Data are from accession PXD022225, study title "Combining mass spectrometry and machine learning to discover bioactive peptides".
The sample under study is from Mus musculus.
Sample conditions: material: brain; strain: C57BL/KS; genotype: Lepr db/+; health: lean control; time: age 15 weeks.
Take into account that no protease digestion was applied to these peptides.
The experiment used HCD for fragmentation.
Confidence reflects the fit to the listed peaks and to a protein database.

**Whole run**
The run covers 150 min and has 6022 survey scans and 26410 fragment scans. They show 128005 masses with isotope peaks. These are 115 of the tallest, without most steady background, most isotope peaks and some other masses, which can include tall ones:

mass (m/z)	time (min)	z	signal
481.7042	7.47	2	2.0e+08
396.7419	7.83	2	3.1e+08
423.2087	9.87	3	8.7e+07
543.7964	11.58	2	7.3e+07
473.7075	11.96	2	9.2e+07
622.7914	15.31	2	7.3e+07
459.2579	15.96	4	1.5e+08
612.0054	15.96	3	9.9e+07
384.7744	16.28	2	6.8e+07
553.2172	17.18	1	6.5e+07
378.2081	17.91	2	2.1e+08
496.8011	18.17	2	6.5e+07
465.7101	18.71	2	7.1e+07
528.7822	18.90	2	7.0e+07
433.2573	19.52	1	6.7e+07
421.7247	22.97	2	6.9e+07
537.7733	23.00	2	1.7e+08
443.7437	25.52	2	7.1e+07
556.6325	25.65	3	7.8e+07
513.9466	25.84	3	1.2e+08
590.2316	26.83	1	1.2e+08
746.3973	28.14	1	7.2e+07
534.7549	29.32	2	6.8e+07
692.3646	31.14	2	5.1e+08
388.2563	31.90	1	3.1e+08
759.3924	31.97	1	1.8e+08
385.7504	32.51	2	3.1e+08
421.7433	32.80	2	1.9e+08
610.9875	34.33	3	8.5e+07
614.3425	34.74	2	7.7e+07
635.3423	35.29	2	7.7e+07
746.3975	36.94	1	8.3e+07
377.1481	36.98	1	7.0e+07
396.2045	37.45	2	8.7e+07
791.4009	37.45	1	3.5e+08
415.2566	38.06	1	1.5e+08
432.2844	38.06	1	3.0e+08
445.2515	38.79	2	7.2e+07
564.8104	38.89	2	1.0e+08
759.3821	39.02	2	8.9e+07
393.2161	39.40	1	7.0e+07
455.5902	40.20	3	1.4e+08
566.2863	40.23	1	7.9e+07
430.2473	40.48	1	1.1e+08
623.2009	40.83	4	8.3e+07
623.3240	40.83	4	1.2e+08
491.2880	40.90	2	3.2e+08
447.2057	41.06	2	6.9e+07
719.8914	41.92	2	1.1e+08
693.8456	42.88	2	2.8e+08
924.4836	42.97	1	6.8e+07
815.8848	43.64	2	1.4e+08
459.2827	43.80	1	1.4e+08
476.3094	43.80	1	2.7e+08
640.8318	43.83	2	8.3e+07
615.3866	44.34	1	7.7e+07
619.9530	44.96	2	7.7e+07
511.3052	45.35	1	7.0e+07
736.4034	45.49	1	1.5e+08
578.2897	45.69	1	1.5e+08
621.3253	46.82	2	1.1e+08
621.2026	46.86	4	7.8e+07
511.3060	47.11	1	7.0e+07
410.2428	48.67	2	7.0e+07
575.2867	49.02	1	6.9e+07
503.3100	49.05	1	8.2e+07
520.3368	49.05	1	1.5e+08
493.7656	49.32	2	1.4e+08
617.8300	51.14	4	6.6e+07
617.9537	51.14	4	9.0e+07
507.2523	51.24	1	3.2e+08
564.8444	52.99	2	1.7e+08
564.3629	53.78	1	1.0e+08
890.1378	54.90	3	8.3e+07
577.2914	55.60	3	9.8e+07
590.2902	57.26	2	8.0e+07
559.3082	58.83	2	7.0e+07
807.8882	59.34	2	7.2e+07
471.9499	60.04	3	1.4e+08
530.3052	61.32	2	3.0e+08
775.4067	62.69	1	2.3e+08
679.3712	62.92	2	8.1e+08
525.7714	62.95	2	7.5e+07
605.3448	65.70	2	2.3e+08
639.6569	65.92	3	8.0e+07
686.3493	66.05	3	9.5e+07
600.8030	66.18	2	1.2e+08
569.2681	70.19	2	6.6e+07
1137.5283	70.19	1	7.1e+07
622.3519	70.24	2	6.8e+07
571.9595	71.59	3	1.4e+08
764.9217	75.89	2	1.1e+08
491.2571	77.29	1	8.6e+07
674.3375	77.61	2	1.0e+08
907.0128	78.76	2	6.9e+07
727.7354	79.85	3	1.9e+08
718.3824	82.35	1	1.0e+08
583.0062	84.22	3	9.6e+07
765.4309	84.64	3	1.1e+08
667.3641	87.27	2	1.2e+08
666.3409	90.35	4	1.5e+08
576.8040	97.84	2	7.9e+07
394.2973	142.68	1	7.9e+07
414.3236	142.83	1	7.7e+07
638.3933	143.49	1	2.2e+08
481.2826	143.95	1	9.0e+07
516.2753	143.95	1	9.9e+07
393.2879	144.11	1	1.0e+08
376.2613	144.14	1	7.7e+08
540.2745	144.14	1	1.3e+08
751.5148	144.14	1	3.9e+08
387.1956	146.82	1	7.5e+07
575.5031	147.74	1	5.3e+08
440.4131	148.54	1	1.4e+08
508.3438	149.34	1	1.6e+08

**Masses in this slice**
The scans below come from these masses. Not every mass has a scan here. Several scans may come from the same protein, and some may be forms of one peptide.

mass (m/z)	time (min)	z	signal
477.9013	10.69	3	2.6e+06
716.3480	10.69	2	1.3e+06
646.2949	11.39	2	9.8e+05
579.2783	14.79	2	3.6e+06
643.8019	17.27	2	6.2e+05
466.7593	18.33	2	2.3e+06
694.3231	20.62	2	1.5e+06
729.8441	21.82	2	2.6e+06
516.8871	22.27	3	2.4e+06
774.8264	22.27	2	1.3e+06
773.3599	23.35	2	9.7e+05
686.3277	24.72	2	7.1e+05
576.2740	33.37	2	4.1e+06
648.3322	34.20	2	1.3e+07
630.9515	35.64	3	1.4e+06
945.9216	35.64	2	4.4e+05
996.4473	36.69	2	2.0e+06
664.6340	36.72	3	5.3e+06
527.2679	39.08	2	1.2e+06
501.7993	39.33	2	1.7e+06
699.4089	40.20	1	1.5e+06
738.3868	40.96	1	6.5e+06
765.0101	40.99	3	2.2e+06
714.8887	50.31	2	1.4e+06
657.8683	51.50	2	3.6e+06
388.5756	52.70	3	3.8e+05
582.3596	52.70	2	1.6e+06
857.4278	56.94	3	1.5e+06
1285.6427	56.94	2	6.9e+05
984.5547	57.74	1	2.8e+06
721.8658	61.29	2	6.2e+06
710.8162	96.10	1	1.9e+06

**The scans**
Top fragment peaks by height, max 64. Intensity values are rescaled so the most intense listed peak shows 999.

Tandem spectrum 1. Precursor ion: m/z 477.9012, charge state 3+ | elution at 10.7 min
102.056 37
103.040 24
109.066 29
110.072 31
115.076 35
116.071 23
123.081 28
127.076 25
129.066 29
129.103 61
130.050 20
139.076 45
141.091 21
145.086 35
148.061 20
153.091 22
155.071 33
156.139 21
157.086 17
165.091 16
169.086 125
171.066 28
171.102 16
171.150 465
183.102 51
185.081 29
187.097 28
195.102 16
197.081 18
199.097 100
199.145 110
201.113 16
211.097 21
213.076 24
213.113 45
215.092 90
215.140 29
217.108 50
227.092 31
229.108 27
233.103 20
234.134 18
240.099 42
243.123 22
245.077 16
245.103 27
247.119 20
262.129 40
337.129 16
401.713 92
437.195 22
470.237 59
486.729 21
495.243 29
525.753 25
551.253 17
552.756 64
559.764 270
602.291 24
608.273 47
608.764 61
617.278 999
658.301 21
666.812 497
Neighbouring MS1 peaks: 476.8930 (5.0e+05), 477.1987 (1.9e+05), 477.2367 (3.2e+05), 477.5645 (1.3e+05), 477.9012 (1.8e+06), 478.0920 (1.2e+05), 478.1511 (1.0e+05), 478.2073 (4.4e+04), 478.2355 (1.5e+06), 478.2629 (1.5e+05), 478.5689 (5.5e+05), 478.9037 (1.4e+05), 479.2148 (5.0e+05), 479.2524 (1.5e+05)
Putative peptide: VVDSNDRERVNE
Match confidence: 0.90
From: ADP-ribosylation factor 1 (Arf1, P84078) (or a close relative)
Explained peaks: 148.061 (y1) | 401.713 (y6^2) | 559.764 (y9^2) | 617.278 (y10^2) | 666.812 (y11^2) | 199.145 (b2) | 130.050 (y1-H2O) | 245.077 (y2-NH3) | 551.253 (y9-NH3^2) | 608.273 (y10-H2O^2) | 608.764 (y10-NH3^2) | 658.301 (y11-NH3^2) | 171.150 (a2) | 102.056 (immonium E)

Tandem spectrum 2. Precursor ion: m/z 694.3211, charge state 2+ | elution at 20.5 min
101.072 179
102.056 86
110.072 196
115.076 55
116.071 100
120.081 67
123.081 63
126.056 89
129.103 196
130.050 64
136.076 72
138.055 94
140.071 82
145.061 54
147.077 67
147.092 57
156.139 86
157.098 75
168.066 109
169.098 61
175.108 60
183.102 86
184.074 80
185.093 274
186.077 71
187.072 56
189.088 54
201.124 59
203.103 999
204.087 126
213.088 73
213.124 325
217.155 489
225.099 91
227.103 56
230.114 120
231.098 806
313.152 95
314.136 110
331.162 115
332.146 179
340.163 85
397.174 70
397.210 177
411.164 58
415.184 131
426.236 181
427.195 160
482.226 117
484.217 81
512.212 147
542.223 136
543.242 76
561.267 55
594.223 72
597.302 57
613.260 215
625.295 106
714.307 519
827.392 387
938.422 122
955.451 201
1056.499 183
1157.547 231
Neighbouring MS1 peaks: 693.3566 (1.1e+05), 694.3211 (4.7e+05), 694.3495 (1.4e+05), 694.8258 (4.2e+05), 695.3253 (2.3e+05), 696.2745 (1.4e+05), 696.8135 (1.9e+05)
Putative peptide: TETTQLTADSHPS
Match confidence: 0.90
From: DnaJ homolog subfamily C member 5 (Dnajc5, P60904)
Explained peaks: 203.103 (y2) | 340.163 (y3) | 427.195 (y4) | 542.223 (y5) | 613.260 (y6) | 714.307 (y7) | 827.392 (y8) | 955.451 (y9) | 1056.499 (y10) | 1157.547 (y11) | 231.098 (b2) | 332.146 (b3) | 185.093 (y2-H2O) | 938.422 (y9-NH3) | 213.088 (b2-H2O) | 314.136 (b3-H2O) | 415.184 (b4-H2O) | 543.242 (b5-H2O) | 187.072 (int(AD)) | 225.099 (int(SH)) | 230.114 (int(TQ)) | 313.152 (int(TTQ-H2O)) | 331.162 (int(TTQ)) | 411.164 (int(ADSH)) | 101.072 (immonium Q) | 102.056 (immonium E) | 110.072 (immonium H)

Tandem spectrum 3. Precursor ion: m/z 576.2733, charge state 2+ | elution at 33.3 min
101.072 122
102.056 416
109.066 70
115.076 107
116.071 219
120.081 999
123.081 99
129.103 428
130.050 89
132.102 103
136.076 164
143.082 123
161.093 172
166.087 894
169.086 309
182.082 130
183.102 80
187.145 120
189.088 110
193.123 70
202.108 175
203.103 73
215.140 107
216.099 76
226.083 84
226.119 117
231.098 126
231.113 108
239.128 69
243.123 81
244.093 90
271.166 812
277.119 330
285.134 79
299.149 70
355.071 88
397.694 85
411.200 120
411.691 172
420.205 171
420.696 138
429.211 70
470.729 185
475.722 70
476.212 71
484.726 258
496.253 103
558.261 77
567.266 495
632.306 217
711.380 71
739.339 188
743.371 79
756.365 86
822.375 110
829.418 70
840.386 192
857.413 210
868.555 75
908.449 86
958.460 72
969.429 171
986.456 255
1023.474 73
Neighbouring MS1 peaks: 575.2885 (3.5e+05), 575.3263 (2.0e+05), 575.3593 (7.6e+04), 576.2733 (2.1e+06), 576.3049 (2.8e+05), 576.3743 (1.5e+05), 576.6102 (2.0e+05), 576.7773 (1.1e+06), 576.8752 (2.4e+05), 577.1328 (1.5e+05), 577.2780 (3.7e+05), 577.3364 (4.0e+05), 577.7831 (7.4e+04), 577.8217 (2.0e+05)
Putative peptide: QDLRENTEF
Match confidence: 0.99
From: Neuron-specific calcium-binding protein hippocalcin (Hpca, P84075)
Explained peaks: 166.087 (y1) | 908.449 (y7) | 1023.474 (y8) | 244.093 (b2) | 756.365 (b6) | 857.413 (b7) | 429.211 (b7^2) | 986.456 (b8) | 277.119 (y2-H2O) | 226.083 (b2-H2O) | 496.253 (b4-NH3) | 739.339 (b6-NH3) | 840.386 (b7-NH3) | 420.205 (b7-H2O^2) | 420.696 (b7-NH3^2) | 969.429 (b8-NH3) | 484.726 (b8-H2O^2) | 101.072 (a1) | 216.099 (a2) | 829.418 (a7) | 958.460 (a8) | 567.266 (prec-H2O^2) | 203.103 (int(TE-CO)) | 231.098 (int(TE)) | 102.056 (immonium E) | 120.081 (immonium F)

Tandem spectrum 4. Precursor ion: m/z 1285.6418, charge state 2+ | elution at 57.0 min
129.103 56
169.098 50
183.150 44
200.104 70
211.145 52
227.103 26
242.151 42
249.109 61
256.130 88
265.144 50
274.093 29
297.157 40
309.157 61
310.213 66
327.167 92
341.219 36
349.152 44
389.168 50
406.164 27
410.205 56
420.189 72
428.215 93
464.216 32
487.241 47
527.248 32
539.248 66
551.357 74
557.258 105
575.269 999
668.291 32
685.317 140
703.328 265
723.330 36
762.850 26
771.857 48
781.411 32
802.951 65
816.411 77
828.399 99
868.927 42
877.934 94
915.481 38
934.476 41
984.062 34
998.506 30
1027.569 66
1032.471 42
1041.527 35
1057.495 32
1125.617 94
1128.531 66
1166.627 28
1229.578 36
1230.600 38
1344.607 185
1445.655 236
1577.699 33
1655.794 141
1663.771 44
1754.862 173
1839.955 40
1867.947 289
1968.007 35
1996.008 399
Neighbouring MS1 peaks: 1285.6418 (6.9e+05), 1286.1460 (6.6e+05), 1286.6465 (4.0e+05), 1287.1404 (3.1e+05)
Putative peptide: AQLQSDEREATDTPIVIQPASATE
Match confidence: 0.99
From: DnaJ homolog subfamily C member 5 (Dnajc5, P60904)
Explained peaks: 249.109 (y2) | 575.269 (y6) | 703.328 (y7) | 816.411 (y8) | 915.481 (y9) | 1125.617 (y11) | 200.104 (b2) | 1057.495 (b9) | 1128.531 (b10) | 1229.578 (b11) | 1344.607 (b12) | 1445.655 (b13) | 723.330 (b13^2) | 771.857 (b14^2) | 1655.794 (b15) | 828.399 (b15^2) | 1754.862 (b16) | 877.934 (b16^2) | 1867.947 (b17) | 934.476 (b17^2) | 1996.008 (b18) | 998.506 (b18^2) | 389.168 (y4-H2O) | 557.258 (y6-H2O) | 685.317 (y7-H2O) | 762.850 (b14-H2O^2) | 868.927 (b16-H2O^2) | 1839.955 (a17) | 1968.007 (a18) | 169.098 (int(PA)) | 183.150 (int(PI-CO)) | 211.145 (int(PI)) | 242.151 (int(QL)) | 256.130 (int(PAS)) | 297.157 (int(QPA)) | 310.213 (int(PIV)) | 327.167 (int(PASA)) | 341.219 (int(VIQ)) | 428.215 (int(PASAT)) | 551.357 (int(PIVIQ))

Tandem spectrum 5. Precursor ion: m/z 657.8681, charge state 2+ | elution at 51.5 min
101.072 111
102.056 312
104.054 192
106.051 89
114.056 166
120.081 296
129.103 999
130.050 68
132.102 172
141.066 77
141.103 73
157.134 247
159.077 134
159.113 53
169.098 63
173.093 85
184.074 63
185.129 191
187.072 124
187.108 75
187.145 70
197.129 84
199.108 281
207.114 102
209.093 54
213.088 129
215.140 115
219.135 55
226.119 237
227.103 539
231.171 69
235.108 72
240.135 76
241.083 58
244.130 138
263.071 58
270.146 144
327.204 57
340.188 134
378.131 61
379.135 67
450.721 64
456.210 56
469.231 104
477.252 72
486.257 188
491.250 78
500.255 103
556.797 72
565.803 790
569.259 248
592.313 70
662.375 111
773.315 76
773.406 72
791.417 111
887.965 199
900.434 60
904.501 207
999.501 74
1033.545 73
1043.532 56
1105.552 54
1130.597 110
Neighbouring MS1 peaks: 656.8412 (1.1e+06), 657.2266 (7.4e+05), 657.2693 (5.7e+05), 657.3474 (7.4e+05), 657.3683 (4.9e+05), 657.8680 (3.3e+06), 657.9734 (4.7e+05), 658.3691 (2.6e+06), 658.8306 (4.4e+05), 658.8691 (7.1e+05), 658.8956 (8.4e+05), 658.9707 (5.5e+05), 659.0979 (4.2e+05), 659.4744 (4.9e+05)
Putative peptide: IAPELESKESVL
Match confidence: 0.99
From: Neutral amino acid transporter A (Slc1a4, O35874)
Explained peaks: 132.102 (y1) | 231.171 (y2) | 662.375 (y6) | 791.417 (y7) | 904.501 (y8) | 1033.545 (y9) | 1130.597 (y10) | 565.803 (y10^2) | 185.129 (b2) | 592.313 (b11^2) | 773.406 (y7-H2O) | 556.797 (y10-H2O^2) | 157.134 (a2) | 340.188 (int(PEL)) | 469.231 (int(PELE)) | 102.056 (immonium E)

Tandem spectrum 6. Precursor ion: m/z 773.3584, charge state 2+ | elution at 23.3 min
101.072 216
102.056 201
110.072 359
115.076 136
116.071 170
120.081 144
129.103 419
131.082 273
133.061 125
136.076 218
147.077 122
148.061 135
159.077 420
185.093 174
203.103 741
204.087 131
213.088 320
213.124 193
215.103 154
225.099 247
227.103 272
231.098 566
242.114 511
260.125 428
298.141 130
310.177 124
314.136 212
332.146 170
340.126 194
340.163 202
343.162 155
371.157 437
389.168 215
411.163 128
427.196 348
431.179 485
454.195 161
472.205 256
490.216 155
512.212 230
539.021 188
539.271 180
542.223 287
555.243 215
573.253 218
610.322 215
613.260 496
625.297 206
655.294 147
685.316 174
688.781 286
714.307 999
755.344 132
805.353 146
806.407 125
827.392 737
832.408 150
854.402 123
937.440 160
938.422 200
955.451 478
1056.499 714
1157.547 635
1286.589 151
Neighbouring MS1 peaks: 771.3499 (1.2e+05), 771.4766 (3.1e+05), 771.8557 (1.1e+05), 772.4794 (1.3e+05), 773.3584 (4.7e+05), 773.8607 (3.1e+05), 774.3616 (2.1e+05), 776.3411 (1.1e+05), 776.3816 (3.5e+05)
Against scan 2, the neutral mass is about 158.07 Da heavier. Recurring here: scan 2's y4, y5, y6, y7, y8, y9, y10 and y11. Moved by the same mass: that scan's b2 to 389.168 (b4 here), b3 to 490.216 (b5 here).
Putative peptide: SATETTQLTADSHPS
Match confidence: 0.99
From: DnaJ homolog subfamily C member 5 (Dnajc5, P60904)
Explained peaks: 203.103 (y2) | 340.163 (y3) | 427.196 (y4) | 542.223 (y5) | 613.260 (y6) | 714.307 (y7) | 827.392 (y8) | 955.451 (y9) | 1056.499 (y10) | 1157.547 (y11) | 1286.589 (y12) | 159.077 (b2) | 260.125 (b3) | 389.168 (b4) | 490.216 (b5) | 832.408 (b8) | 185.093 (y2-H2O) | 937.440 (y9-H2O) | 938.422 (y9-NH3) | 685.316 (y13-H2O^2) | 242.114 (b3-H2O) | 371.157 (b4-H2O) | 472.205 (b5-H2O) | 573.253 (b6-H2O) | 131.082 (a2) | 213.088 (int(TE-H2O)) | 225.099 (int(SH)) | 231.098 (int(TE)) | 314.136 (int(TET-H2O)) | 332.146 (int(TET)) | 340.126 (int(DSH)) | 411.163 (int(ADSH)) | 101.072 (immonium Q) | 102.056 (immonium E) | 110.072 (immonium H)

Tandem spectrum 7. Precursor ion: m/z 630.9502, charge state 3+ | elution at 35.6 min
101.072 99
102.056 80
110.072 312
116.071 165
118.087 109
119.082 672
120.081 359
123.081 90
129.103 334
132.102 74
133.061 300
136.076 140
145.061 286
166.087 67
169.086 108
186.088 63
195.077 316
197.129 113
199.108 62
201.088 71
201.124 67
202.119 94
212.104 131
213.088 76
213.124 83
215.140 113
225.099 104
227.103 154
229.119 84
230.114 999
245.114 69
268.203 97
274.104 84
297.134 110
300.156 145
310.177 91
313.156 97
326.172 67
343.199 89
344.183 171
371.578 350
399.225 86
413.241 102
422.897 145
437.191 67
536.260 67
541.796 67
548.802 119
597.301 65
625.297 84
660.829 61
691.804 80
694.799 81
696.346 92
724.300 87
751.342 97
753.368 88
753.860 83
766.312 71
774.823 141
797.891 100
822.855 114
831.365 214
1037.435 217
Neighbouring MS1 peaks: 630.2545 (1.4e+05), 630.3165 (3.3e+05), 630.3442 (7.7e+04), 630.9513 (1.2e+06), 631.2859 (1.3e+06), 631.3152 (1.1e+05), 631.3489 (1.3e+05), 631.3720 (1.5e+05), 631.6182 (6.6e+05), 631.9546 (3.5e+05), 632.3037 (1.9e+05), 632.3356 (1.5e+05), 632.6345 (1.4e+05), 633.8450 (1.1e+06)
Putative peptide: TQLTADSHPSYHTDGFN
Match confidence: 0.90
From: DnaJ homolog subfamily C member 5 (Dnajc5, P60904)
Explained peaks: 133.061 (y1) | 1037.435 (y9) | 724.300 (y13^2) | 774.823 (y14^2) | 831.365 (y15^2) | 230.114 (b2) | 343.199 (b3) | 766.312 (y14-NH3^2) | 822.855 (y15-NH3^2) | 212.104 (b2-H2O) | 213.088 (b2-NH3) | 326.172 (b3-NH3) | 202.119 (a2) | 274.104 (int(ADS)) | 101.072 (immonium Q) | 110.072 (immonium H) | 120.081 (immonium F) | 136.076 (immonium Y)

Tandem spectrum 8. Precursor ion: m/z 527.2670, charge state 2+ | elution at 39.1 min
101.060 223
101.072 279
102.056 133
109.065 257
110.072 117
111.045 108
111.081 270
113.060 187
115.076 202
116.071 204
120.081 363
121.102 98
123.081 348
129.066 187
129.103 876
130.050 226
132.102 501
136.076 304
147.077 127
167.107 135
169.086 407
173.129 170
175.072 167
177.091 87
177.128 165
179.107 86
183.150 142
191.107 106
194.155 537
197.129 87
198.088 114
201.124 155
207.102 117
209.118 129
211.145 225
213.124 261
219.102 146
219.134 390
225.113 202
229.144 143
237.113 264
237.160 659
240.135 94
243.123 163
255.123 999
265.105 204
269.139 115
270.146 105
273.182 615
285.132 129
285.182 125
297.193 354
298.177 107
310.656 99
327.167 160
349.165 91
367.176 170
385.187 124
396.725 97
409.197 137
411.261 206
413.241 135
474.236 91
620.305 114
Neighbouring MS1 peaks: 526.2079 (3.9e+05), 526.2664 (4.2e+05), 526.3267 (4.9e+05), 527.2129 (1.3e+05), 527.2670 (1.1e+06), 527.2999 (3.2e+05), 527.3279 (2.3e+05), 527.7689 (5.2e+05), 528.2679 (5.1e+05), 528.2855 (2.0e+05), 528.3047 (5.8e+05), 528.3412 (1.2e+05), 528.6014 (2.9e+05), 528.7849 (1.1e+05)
Putative peptide: [Acetyl]-SKSFQQSSL
Match confidence: 0.65
From: Matrin-3 (Matr3, Q8K310), if the peptide is right
Explained peaks: 132.102 (y1) | 219.134 (y2) | 130.050 (b1) | 620.305 (b5) | 310.656 (b5^2) | 201.124 (y2-H2O) | 240.135 (b2-H2O) | 327.167 (b3-H2O) | 474.236 (b4-H2O) | 409.197 (b7-H2O^2) | 102.056 (a1) | 101.072 (immonium Q) | 120.081 (immonium F)

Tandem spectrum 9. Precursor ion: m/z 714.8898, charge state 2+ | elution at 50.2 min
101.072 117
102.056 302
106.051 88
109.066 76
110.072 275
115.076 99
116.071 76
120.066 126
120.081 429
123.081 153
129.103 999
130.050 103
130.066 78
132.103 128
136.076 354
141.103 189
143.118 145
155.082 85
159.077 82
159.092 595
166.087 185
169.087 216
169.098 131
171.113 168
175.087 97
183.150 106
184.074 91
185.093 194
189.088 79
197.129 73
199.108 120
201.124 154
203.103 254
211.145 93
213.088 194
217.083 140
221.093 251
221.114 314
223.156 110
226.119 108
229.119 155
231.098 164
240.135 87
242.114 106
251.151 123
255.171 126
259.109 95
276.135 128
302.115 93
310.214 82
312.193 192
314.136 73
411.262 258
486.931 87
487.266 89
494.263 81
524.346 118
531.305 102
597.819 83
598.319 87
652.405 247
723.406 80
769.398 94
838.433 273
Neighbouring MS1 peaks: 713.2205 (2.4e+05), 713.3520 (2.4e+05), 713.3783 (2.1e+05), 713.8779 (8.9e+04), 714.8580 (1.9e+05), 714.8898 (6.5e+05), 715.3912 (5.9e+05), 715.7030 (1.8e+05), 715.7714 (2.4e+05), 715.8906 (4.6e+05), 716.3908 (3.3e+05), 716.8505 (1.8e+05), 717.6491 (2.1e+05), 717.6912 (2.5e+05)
Putative peptide: TPIVIQPASATETT
Match confidence: 0.99
From: DnaJ homolog subfamily C member 5 (Dnajc5, P60904)
Explained peaks: 120.066 (y1) | 221.114 (y2) | 199.108 (b2) | 312.193 (b3) | 411.262 (b4) | 524.346 (b5) | 652.405 (b6) | 102.056 (y1-H2O) | 203.103 (y2-H2O) | 171.113 (a2) | 101.072 (immonium Q)

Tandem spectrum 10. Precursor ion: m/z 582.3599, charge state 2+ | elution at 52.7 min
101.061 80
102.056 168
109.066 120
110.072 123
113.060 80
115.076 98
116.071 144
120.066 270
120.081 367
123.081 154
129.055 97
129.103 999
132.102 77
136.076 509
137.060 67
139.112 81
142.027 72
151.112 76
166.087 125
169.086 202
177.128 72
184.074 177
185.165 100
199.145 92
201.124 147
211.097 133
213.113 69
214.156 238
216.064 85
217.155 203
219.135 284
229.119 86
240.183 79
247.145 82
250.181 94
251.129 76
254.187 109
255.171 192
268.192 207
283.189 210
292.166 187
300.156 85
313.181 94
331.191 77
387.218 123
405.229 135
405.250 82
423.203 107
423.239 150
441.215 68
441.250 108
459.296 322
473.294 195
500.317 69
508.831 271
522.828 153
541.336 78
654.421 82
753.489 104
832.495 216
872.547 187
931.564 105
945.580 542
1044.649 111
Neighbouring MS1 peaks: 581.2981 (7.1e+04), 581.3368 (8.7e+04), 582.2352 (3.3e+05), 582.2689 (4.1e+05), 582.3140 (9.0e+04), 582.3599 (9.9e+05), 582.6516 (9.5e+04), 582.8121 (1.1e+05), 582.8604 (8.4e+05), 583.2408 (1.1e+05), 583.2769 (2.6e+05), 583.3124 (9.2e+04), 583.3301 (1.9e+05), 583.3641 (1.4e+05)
Putative peptide: YKLKLGEIVT
Match confidence: 0.99
From: ADP-ribosylation factor 1 (Arf1, P84078) (or a close relative)
Explained peaks: 120.066 (y1) | 219.135 (y2) | 872.547 (y8) | 292.166 (b2) | 405.250 (b3) | 832.495 (b7) | 945.580 (b8) | 473.294 (b8^2) | 1044.649 (b9) | 522.828 (b9^2) | 102.056 (y1-H2O) | 201.124 (y2-H2O) | 300.156 (int(LGE)) | 136.076 (immonium Y)

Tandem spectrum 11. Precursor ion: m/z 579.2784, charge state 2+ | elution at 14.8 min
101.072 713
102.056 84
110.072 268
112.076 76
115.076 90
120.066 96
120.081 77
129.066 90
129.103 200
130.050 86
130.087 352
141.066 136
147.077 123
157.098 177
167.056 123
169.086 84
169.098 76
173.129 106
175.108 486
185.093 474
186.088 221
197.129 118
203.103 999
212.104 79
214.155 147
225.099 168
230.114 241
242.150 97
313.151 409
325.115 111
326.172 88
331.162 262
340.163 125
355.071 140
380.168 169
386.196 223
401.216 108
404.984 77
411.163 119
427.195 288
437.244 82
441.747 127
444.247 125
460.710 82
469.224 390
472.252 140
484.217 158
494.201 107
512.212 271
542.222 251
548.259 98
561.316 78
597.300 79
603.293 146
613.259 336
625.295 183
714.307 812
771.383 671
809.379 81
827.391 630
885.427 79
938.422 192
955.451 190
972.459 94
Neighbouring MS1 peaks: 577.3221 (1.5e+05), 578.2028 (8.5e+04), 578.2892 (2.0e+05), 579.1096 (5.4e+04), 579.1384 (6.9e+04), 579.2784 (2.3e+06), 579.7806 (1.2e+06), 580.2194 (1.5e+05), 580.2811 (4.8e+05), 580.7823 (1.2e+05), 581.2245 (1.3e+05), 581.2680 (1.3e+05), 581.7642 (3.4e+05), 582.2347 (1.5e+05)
Against scan 2, this peptide measures about 230.09 Da lighter. Shared peaks include that scan's y3, y4, y5, y6, y7 and y8.
Putative peptide: TTQLTADSHPS
Match confidence: 0.99
From: DnaJ homolog subfamily C member 5 (Dnajc5, P60904)
Explained peaks: 340.163 (y3) | 427.195 (y4) | 542.222 (y5) | 613.259 (y6) | 714.307 (y7) | 827.391 (y8) | 203.103 (b2) | 331.162 (b3) | 444.247 (b4) | 955.451 (b9) | 809.379 (y8-H2O) | 185.093 (b2-H2O) | 313.151 (b3-H2O) | 938.422 (b9-NH3) | 469.224 (b9-H2O^2) | 175.108 (a2) | 212.104 (int(TQ-H2O)) | 214.155 (int(QL-CO)) | 225.099 (int(SH)) | 230.114 (int(TQ)) | 242.150 (int(QL)) | 411.163 (int(ADSH)) | 101.072 (immonium Q) | 110.072 (immonium H)

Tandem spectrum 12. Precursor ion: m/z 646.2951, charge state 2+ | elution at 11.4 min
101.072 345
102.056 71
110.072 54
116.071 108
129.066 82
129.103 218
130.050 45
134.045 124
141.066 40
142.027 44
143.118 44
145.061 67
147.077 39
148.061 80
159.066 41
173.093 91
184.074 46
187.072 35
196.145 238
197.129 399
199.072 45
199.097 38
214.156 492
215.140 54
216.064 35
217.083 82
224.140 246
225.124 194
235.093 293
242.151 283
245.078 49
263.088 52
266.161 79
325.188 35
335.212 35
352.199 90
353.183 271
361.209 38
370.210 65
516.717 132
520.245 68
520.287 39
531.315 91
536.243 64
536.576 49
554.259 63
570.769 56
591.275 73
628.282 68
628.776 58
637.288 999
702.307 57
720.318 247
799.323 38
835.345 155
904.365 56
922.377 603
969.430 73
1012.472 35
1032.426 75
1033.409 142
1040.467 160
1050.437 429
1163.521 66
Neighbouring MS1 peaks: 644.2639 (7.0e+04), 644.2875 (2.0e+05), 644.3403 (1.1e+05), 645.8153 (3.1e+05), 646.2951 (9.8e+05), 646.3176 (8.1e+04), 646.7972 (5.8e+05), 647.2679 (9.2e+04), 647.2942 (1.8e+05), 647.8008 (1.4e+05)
Putative peptide: QLQSDEREATD
Match confidence: 0.99
From: DnaJ homolog subfamily C member 5 (Dnajc5, P60904)
Explained peaks: 134.045 (y1) | 235.093 (y2) | 591.275 (y5) | 720.318 (y6) | 835.345 (y7) | 922.377 (y8) | 1050.437 (y9) | 1163.521 (y10) | 242.151 (b2) | 370.210 (b3) | 217.083 (y2-H2O) | 702.307 (y6-H2O) | 904.365 (y8-H2O) | 1032.426 (y9-H2O) | 1033.409 (y9-NH3) | 516.717 (y9-H2O^2) | 224.140 (b2-H2O) | 225.124 (b2-NH3) | 352.199 (b3-H2O) | 353.183 (b3-NH3) | 554.259 (b5-H2O) | 969.430 (b8-NH3) | 1040.467 (b9-NH3) | 520.245 (b9-H2O^2) | 570.769 (b10-H2O^2) | 101.072 (a1) | 214.156 (a2) | 637.288 (prec-H2O^2) | 173.093 (int(AT)) | 245.078 (int(DE)) | 102.056 (immonium E)

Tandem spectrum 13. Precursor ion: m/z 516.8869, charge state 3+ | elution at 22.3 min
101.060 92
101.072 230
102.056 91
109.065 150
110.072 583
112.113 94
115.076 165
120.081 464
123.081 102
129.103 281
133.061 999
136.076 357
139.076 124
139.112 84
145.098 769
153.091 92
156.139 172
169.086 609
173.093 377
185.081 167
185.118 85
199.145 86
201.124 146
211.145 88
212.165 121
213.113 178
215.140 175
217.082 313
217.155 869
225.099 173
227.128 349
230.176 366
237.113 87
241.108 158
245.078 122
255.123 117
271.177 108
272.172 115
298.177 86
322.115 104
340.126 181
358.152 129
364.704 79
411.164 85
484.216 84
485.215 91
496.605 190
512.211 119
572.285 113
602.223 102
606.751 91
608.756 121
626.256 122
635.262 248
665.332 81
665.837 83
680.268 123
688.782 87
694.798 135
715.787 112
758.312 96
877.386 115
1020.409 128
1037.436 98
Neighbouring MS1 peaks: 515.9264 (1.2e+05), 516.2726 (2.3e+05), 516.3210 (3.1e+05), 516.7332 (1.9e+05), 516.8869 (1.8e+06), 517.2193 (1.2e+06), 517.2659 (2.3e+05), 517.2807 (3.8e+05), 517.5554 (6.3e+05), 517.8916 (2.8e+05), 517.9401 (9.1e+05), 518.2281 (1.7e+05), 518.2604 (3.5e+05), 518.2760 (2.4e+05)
Putative peptide: TADSHPSYHTDGFN
Match confidence: 0.90
From: DnaJ homolog subfamily C member 5 (Dnajc5, P60904)
Explained peaks: 133.061 (y1) | 1037.436 (y9) | 688.782 (y12^2) | 173.093 (b2) | 512.211 (b5) | 606.751 (b11^2) | 635.262 (b12^2) | 1020.409 (y9-NH3) | 680.268 (y12-NH3^2) | 715.787 (y13-NH3^2) | 626.256 (b12-H2O^2) | 145.098 (a2) | 484.216 (a5) | 322.115 (int(DSH-H2O)) | 340.126 (int(DSH)) | 411.164 (int(ADSH)) | 485.215 (int(HPSY)) | 110.072 (immonium H) | 120.081 (immonium F) | 136.076 (immonium Y)

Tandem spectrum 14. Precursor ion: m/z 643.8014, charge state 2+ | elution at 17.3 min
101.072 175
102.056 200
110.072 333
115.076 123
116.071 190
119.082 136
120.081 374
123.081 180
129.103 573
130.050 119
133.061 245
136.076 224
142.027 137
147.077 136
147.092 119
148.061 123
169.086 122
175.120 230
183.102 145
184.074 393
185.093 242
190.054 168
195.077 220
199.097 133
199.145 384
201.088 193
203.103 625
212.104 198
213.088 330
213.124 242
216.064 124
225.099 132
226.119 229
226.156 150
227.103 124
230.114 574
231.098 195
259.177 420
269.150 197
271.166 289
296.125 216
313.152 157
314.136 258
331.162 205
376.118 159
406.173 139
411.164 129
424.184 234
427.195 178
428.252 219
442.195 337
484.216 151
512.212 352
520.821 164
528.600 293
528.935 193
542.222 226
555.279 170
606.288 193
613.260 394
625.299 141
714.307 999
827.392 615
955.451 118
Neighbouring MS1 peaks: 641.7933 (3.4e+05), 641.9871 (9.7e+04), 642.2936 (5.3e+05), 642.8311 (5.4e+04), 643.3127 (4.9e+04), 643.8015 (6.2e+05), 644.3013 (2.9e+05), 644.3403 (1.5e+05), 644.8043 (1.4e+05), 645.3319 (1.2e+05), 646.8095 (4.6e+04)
Against scan 2, this peptide measures about 101.04 Da lighter. The peaks in common include scan 2's y2, y4, y5, y6, y7, y8 and y9.
Putative peptide: ETTQLTADSHPS
Match confidence: 0.99
From: DnaJ homolog subfamily C member 5 (Dnajc5, P60904)
Explained peaks: 203.103 (y2) | 427.195 (y4) | 542.222 (y5) | 613.260 (y6) | 714.307 (y7) | 827.392 (y8) | 955.451 (y9) | 231.098 (b2) | 185.093 (y2-H2O) | 213.088 (b2-H2O) | 314.136 (b3-H2O) | 442.195 (b4-H2O) | 555.279 (b5-H2O) | 102.056 (a1) | 313.152 (int(TTQ-H2O)) | 331.162 (int(TTQ)) | 411.164 (int(ADSH)) | 101.072 (immonium Q) | 110.072 (immonium H)

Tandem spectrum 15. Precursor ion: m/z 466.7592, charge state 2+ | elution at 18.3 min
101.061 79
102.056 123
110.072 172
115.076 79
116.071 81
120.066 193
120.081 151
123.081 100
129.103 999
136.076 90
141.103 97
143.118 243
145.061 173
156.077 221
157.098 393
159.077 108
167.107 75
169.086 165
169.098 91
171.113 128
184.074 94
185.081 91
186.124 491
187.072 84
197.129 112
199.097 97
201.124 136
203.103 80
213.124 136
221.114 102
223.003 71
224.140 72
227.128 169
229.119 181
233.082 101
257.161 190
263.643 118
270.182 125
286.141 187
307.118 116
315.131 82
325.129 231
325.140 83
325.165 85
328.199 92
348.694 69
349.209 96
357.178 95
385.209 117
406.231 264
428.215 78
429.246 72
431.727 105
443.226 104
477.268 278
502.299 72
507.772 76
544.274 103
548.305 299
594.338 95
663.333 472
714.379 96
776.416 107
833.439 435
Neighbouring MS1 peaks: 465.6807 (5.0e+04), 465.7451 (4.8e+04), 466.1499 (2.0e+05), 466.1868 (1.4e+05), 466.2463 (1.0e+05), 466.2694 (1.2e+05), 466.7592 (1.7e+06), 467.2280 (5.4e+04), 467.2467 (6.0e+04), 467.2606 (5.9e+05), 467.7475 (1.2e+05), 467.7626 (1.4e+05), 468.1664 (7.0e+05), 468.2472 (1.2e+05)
Putative peptide: VGLDAAGKTT
Match confidence: 0.99
From: ADP-ribosylation factor 1 (Arf1, P84078) (or a close relative)
Explained peaks: 120.066 (y1) | 221.114 (y2) | 349.209 (y3) | 406.231 (y4) | 477.268 (y5) | 548.305 (y6) | 663.333 (y7) | 776.416 (y8) | 833.439 (y9) | 157.098 (b2) | 270.182 (b3) | 385.209 (b4) | 102.056 (y1-H2O) | 203.103 (y2-H2O) | 129.103 (a2) | 143.118 (int(GL-CO)) | 159.077 (int(DA-CO)) | 171.113 (int(GL)) | 186.124 (int(GK)) | 187.072 (int(DA)) | 201.124 (int(LD-CO)) | 229.119 (int(LD)) | 257.161 (int(AGK)) | 286.141 (int(GLD)) | 315.131 (int(DAAG)) | 328.199 (int(AAGK)) | 357.178 (int(GLDA))

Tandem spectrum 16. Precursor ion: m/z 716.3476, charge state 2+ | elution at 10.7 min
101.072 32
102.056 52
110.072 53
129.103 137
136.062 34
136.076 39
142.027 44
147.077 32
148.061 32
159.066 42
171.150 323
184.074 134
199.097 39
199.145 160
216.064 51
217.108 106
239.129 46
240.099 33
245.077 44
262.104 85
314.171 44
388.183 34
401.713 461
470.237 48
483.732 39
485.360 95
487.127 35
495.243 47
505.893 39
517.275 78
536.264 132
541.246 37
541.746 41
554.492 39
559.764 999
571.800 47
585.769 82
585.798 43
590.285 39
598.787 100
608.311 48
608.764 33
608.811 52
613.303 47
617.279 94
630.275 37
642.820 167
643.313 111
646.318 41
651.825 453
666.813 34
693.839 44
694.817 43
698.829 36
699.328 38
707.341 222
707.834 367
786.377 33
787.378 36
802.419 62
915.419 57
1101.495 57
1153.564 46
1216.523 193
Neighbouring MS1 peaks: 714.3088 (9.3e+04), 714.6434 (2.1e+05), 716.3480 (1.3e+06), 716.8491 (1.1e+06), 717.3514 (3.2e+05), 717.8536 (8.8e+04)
The same neutral mass as scan 1, at another charge and at about the same time. The peaks in common include scan 1's b2, y1, y6^2, y9^2, y10^2 and y11^2.
Putative peptide: VVDSNDRERVNE
Match confidence: 0.99
From: ADP-ribosylation factor 1 (Arf1, P84078) (or a close relative)
Explained peaks: 148.061 (y1) | 262.104 (y2) | 517.275 (y4) | 646.318 (y5) | 802.419 (y6) | 401.713 (y6^2) | 559.764 (y9^2) | 617.279 (y10^2) | 666.813 (y11^2) | 199.145 (b2) | 314.171 (b3) | 630.275 (b6) | 786.377 (b7) | 915.419 (b8) | 536.264 (b9^2) | 585.798 (b10^2) | 642.820 (b11^2) | 245.077 (y2-NH3) | 1101.495 (y9-NH3) | 1216.523 (y10-NH3) | 608.764 (y10-NH3^2) | 1153.564 (b10-NH3) | 171.150 (a2) | 707.341 (prec-H2O^2) | 707.834 (prec-NH3^2) | 102.056 (immonium E)

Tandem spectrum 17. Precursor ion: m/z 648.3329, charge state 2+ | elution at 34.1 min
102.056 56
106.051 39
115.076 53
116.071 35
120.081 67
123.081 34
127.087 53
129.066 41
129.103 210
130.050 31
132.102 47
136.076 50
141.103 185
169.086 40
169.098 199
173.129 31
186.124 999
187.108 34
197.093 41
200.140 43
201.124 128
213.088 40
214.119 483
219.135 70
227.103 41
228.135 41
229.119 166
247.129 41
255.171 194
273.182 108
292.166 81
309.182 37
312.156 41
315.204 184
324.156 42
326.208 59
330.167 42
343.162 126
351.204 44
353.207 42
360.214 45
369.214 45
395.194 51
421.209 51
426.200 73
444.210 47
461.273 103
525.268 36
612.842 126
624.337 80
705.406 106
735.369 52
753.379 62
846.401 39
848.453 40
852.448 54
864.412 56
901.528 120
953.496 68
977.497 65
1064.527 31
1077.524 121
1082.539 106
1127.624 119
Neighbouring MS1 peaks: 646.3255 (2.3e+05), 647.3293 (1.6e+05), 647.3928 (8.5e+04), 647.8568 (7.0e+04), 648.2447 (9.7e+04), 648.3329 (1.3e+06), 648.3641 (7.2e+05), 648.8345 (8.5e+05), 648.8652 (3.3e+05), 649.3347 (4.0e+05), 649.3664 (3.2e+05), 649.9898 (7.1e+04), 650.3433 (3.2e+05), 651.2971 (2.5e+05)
Putative peptide: NVETVEYKNIS
Match confidence: 0.99
From: ADP-ribosylation factor 1 (Arf1, P84078) (or a close relative)
Explained peaks: 106.051 (y1) | 219.135 (y2) | 461.273 (y4) | 624.337 (y5) | 753.379 (y6) | 852.448 (y7) | 953.496 (y8) | 1082.539 (y9) | 214.119 (b2) | 343.162 (b3) | 444.210 (b4) | 1077.524 (b9) | 201.124 (y2-H2O) | 735.369 (y6-H2O) | 1064.527 (y9-H2O) | 197.093 (b2-NH3) | 426.200 (b4-H2O) | 525.268 (b5-H2O) | 186.124 (a2) | 200.140 (int(NI-CO)) | 228.135 (int(NI)) | 229.119 (int(VE)) | 292.166 (int(YK)) | 312.156 (int(VET-H2O)) | 330.167 (int(VET)) | 421.209 (int(EYK)) | 102.056 (immonium E) | 136.076 (immonium Y)
Further peaks fit a co-eluting peptide: APPEPVPPPRAAP (2+), giving 116.071 (y1) | 169.098 (b2) | 187.108 (y2) | 395.194 (b4) | 705.406 (y7) | 901.528 (y9) | 1127.624 (y11)

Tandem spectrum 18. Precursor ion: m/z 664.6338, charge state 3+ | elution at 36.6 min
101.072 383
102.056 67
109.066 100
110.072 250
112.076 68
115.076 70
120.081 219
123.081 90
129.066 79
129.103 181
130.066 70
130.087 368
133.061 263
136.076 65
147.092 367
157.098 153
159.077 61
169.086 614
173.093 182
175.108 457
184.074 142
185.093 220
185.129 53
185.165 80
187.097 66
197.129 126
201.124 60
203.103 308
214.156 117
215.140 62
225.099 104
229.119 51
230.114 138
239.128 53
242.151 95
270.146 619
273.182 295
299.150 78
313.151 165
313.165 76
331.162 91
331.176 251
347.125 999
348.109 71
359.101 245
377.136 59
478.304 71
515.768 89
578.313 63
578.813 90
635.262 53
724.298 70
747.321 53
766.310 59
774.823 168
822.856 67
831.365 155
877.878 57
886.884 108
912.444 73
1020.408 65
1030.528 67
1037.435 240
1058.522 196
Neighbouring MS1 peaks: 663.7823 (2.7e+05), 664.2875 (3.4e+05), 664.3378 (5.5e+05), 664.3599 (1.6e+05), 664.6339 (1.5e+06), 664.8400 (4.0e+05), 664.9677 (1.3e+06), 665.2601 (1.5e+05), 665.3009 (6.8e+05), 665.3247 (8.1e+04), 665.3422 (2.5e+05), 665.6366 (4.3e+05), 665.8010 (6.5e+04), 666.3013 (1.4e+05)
Against scan 7, this peptide measures about 101.05 Da heavier. Recurring here: that scan's y1, y9, y13^2, y14^2 and y15^2. Moved by the same mass: scan 7's b2 to 331.162 (b3 here).
Putative peptide: TTQLTADSHPSYHTDGFN
Match confidence: 0.90
From: DnaJ homolog subfamily C member 5 (Dnajc5, P60904)
Explained peaks: 133.061 (y1) | 1037.435 (y9) | 724.298 (y13^2) | 774.823 (y14^2) | 831.365 (y15^2) | 203.103 (b2) | 331.162 (b3) | 1020.408 (y9-NH3) | 766.310 (y14-NH3^2) | 822.856 (y15-NH3^2) | 886.884 (y16-NH3^2) | 185.093 (b2-H2O) | 313.151 (b3-H2O) | 175.108 (a2) | 101.072 (immonium Q) | 110.072 (immonium H) | 120.081 (immonium F) | 136.076 (immonium Y)

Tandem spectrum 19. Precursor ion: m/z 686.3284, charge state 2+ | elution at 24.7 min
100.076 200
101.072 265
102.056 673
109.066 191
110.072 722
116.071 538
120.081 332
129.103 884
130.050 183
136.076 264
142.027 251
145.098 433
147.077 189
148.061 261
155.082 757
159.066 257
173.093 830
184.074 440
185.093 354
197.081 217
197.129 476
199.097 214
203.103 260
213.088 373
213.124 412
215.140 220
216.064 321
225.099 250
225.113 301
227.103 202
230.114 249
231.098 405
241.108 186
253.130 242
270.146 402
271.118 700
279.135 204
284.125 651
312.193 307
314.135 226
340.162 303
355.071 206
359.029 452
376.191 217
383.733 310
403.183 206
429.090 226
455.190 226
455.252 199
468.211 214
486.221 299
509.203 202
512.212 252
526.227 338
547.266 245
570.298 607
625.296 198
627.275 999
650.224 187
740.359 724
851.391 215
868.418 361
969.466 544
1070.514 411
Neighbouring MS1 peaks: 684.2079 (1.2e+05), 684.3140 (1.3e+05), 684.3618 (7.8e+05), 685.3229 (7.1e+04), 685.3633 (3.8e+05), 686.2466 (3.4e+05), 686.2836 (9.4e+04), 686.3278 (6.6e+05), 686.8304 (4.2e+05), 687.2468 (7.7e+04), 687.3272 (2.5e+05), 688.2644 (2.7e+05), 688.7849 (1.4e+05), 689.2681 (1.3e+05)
Putative peptide: ATETTQLTADSHP
Match confidence: 0.99
From: DnaJ homolog subfamily C member 5 (Dnajc5, P60904)
Explained peaks: 116.071 (y1) | 253.130 (y2) | 340.162 (y3) | 455.190 (y4) | 526.227 (y5) | 627.275 (y6) | 740.359 (y7) | 868.418 (y8) | 969.466 (y9) | 1070.514 (y10) | 173.093 (b2) | 403.183 (b4) | 851.391 (y8-NH3) | 155.082 (b2-H2O) | 284.125 (b3-H2O) | 486.221 (b5-H2O) | 145.098 (a2) | 101.072 (immonium Q) | 102.056 (immonium E) | 110.072 (immonium H)

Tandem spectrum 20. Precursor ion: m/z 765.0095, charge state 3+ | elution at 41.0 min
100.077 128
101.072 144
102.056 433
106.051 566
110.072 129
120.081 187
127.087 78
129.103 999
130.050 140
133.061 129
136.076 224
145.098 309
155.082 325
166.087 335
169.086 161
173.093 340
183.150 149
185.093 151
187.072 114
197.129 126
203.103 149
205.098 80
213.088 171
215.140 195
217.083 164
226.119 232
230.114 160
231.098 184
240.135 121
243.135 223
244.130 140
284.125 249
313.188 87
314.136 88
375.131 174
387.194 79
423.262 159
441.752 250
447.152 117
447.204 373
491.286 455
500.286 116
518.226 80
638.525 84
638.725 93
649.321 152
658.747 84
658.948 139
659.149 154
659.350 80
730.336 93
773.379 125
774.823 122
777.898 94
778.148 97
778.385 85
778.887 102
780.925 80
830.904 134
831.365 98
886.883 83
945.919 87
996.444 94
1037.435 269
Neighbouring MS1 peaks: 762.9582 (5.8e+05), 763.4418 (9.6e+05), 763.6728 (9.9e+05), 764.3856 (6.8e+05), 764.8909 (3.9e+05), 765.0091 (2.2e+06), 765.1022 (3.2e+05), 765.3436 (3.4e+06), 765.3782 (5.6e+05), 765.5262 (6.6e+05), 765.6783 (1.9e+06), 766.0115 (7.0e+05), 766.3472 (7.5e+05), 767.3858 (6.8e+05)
Against scan 18, the neutral mass is about 301.13 Da heavier. The peaks in common include that scan's y1, y9, y14^2 and y15^2.
Putative peptide: ATETTQLTADSHPSYHTDGFN
Match confidence: 0.90
From: DnaJ homolog subfamily C member 5 (Dnajc5, P60904)
Explained peaks: 133.061 (y1) | 1037.435 (y9) | 774.823 (y14^2) | 831.365 (y15^2) | 945.919 (y17^2) | 996.444 (y18^2) | 173.093 (b2) | 886.883 (y16-NH3^2) | 155.082 (b2-H2O) | 284.125 (b3-H2O) | 145.098 (a2) | 101.072 (immonium Q) | 102.056 (immonium E) | 110.072 (immonium H) | 120.081 (immonium F) | 136.076 (immonium Y)

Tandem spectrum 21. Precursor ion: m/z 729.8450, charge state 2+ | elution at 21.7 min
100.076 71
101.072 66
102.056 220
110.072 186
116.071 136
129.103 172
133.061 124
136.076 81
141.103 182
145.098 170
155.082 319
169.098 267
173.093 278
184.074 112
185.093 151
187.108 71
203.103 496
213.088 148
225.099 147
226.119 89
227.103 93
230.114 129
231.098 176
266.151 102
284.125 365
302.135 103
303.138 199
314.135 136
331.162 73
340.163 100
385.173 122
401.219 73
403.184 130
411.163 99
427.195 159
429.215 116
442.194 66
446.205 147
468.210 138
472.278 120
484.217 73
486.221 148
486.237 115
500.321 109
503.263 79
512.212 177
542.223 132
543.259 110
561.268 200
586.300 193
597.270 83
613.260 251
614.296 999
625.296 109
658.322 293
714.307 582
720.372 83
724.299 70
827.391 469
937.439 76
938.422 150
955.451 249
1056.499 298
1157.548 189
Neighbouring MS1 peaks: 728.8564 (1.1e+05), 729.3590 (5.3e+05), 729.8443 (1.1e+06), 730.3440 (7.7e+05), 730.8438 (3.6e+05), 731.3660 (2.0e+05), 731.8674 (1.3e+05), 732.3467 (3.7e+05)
Against scan 2, this peptide measures about 71.05 Da heavier. The peaks in common include scan 2's y4, y5, y6, y7, y8, y9, y10 and y11. Shifted by that mass: scan 2's b3 to 403.184 (b4 here).
Putative peptide: ATETTQLTADSHPS
Match confidence: 0.99
From: DnaJ homolog subfamily C member 5 (Dnajc5, P60904)
Explained peaks: 203.103 (y2) | 340.163 (y3) | 427.195 (y4) | 542.223 (y5) | 613.260 (y6) | 714.307 (y7) | 827.391 (y8) | 955.451 (y9) | 1056.499 (y10) | 1157.548 (y11) | 173.093 (b2) | 302.135 (b3) | 403.184 (b4) | 185.093 (y2-H2O) | 937.439 (y9-H2O) | 938.422 (y9-NH3) | 155.082 (b2-H2O) | 284.125 (b3-H2O) | 385.173 (b4-H2O) | 486.221 (b5-H2O) | 145.098 (a2) | 213.088 (int(TE-H2O)) | 225.099 (int(SH)) | 230.114 (int(TQ)) | 231.098 (int(TE)) | 331.162 (int(TTQ)) | 411.163 (int(ADSH)) | 101.072 (immonium Q) | 102.056 (immonium E) | 110.072 (immonium H)

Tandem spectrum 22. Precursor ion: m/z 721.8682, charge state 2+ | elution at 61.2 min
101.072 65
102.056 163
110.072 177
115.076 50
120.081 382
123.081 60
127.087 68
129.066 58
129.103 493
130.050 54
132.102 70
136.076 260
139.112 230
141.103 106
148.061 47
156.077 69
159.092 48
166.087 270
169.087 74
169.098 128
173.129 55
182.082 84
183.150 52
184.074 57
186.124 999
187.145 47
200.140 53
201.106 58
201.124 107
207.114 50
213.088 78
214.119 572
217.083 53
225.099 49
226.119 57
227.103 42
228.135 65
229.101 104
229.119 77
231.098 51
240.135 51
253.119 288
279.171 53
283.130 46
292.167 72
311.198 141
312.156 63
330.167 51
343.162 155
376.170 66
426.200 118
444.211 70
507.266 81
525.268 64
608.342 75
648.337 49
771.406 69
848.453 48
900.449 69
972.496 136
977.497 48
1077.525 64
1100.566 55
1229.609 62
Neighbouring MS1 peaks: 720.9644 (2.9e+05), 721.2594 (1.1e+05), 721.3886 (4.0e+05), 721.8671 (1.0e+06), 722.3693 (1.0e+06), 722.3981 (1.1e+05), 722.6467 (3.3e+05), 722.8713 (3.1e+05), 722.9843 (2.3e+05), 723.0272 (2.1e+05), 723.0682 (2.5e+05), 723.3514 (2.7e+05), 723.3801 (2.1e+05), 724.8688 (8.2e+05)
Compared with scan 17, the neutral mass is about 147.07 Da heavier. Shared peaks include scan 17's b2, b3, b4 and b9. Moved by the same mass: that scan's y1 to 253.119 (y2 here), y4 to 608.342 (y5 here), y5 to 771.406 (y6 here), y6 to 900.449 (y7 here), y8 to 1100.566 (y9 here).
Putative peptide: NVETVEYKNISF
Match confidence: 0.99
From: ADP-ribosylation factor 1 (Arf1, P84078) (or a close relative)
Explained peaks: 166.087 (y1) | 253.119 (y2) | 608.342 (y5) | 771.406 (y6) | 900.449 (y7) | 1100.566 (y9) | 1229.609 (y10) | 214.119 (b2) | 343.162 (b3) | 444.211 (b4) | 1077.525 (b9) | 426.200 (b4-H2O) | 525.268 (b5-H2O) | 186.124 (a2) | 173.129 (int(TV-CO)) | 200.140 (int(NI-CO)) | 201.124 (int(TV)) | 213.088 (int(ET-H2O)) | 228.135 (int(NI)) | 229.119 (int(VE)) | 231.098 (int(ET)) | 292.167 (int(YK)) | 312.156 (int(VET-H2O)) | 330.167 (int(VET)) | 102.056 (immonium E) | 120.081 (immonium F) | 136.076 (immonium Y)

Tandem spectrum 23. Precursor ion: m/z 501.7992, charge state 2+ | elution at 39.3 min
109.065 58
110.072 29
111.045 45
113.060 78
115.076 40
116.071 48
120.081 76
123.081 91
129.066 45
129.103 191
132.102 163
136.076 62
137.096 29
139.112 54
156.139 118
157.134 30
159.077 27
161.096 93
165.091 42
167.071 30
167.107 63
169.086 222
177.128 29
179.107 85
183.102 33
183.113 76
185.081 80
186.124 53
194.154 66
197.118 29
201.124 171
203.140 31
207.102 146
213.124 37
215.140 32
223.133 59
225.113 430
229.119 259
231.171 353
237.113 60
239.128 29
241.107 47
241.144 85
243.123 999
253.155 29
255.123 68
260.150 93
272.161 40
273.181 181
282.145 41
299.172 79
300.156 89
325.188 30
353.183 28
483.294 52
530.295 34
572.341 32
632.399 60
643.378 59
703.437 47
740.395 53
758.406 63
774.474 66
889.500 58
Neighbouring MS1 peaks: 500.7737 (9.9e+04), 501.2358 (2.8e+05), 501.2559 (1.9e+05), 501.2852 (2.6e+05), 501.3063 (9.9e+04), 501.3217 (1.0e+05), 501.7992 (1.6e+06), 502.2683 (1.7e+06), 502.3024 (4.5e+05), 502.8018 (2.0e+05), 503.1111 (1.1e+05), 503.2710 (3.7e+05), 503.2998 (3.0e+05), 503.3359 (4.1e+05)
Putative peptide: LDAAGKTTIL
Match confidence: 0.98
From: ADP-ribosylation factor 1 (Arf1, P84078) (or a close relative)
Explained peaks: 132.102 (y1) | 632.399 (y6) | 703.437 (y7) | 774.474 (y8) | 889.500 (y9) | 229.119 (b2) | 300.156 (b3) | 758.406 (b8) | 282.145 (b3-H2O) | 353.183 (b4-H2O) | 740.395 (b8-H2O) | 201.124 (a2) | 272.161 (a3)

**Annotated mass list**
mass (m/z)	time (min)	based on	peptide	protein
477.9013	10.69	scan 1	VVDSNDRERVNE	Arf1 (or a close relative)
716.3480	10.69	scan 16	VVDSNDRERVNE	Arf1 (or a close relative)
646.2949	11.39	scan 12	QLQSDEREATD	Dnajc5
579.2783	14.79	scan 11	TTQLTADSHPS	Dnajc5
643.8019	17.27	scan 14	ETTQLTADSHPS	Dnajc5
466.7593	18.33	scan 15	VGLDAAGKTT	Arf1 (or a close relative)
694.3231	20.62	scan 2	TETTQLTADSHPS	Dnajc5
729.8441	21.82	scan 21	ATETTQLTADSHPS	Dnajc5
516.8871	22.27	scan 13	TADSHPSYHTDGFN	Dnajc5
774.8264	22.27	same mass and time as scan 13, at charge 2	TADSHPSYHTDGFN	Dnajc5
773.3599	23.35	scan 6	SATETTQLTADSHPS	Dnajc5
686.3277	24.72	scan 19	ATETTQLTADSHP	Dnajc5
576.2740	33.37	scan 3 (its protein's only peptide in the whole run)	QDLRENTEF	Hpca (rests on one peptide)
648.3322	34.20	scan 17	NVETVEYKNIS	Arf1 (or a close relative)
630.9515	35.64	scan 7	TQLTADSHPSYHTDGFN	Dnajc5
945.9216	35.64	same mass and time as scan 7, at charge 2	TQLTADSHPSYHTDGFN	Dnajc5
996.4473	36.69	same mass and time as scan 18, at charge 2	TTQLTADSHPSYHTDGFN	Dnajc5
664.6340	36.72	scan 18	TTQLTADSHPSYHTDGFN	Dnajc5
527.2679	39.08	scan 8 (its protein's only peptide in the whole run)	[Acetyl]-SKSFQQSSL (uncertain)	Matr3, if the peptide is right (rests on one peptide)
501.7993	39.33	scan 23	LDAAGKTTIL	Arf1 (or a close relative)
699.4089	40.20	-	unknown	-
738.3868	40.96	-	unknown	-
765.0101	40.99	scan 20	ATETTQLTADSHPSYHTDGFN	Dnajc5
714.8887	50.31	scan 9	TPIVIQPASATETT	Dnajc5
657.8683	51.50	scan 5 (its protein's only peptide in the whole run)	IAPELESKESVL	Slc1a4 (rests on one peptide)
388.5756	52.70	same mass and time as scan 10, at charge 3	YKLKLGEIVT	Arf1 (or a close relative)
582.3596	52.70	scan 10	YKLKLGEIVT	Arf1 (or a close relative)
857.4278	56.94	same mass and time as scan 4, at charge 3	AQLQSDEREATDTPIVIQPASATE	Dnajc5
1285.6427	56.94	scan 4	AQLQSDEREATDTPIVIQPASATE	Dnajc5
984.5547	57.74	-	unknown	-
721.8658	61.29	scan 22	NVETVEYKNISF	Arf1 (or a close relative)
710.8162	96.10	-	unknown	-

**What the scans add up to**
- Scans 1, 10, 15, 16, 17, 22 and 23: 6 peptides of ADP-ribosylation factor 1 (Arf1, P84078). These scans cover residues 23-44, 52-63 and 91-102 of its 181 residues. Each could also come from a close relative.
- Scans 2, 4, 6, 7, 9, 11, 12, 13, 14, 18, 19, 20 and 21: 13 peptides of DnaJ homolog subfamily C member 5 (Dnajc5, P60904). These scans cover residues 157-198 of its 198 residues.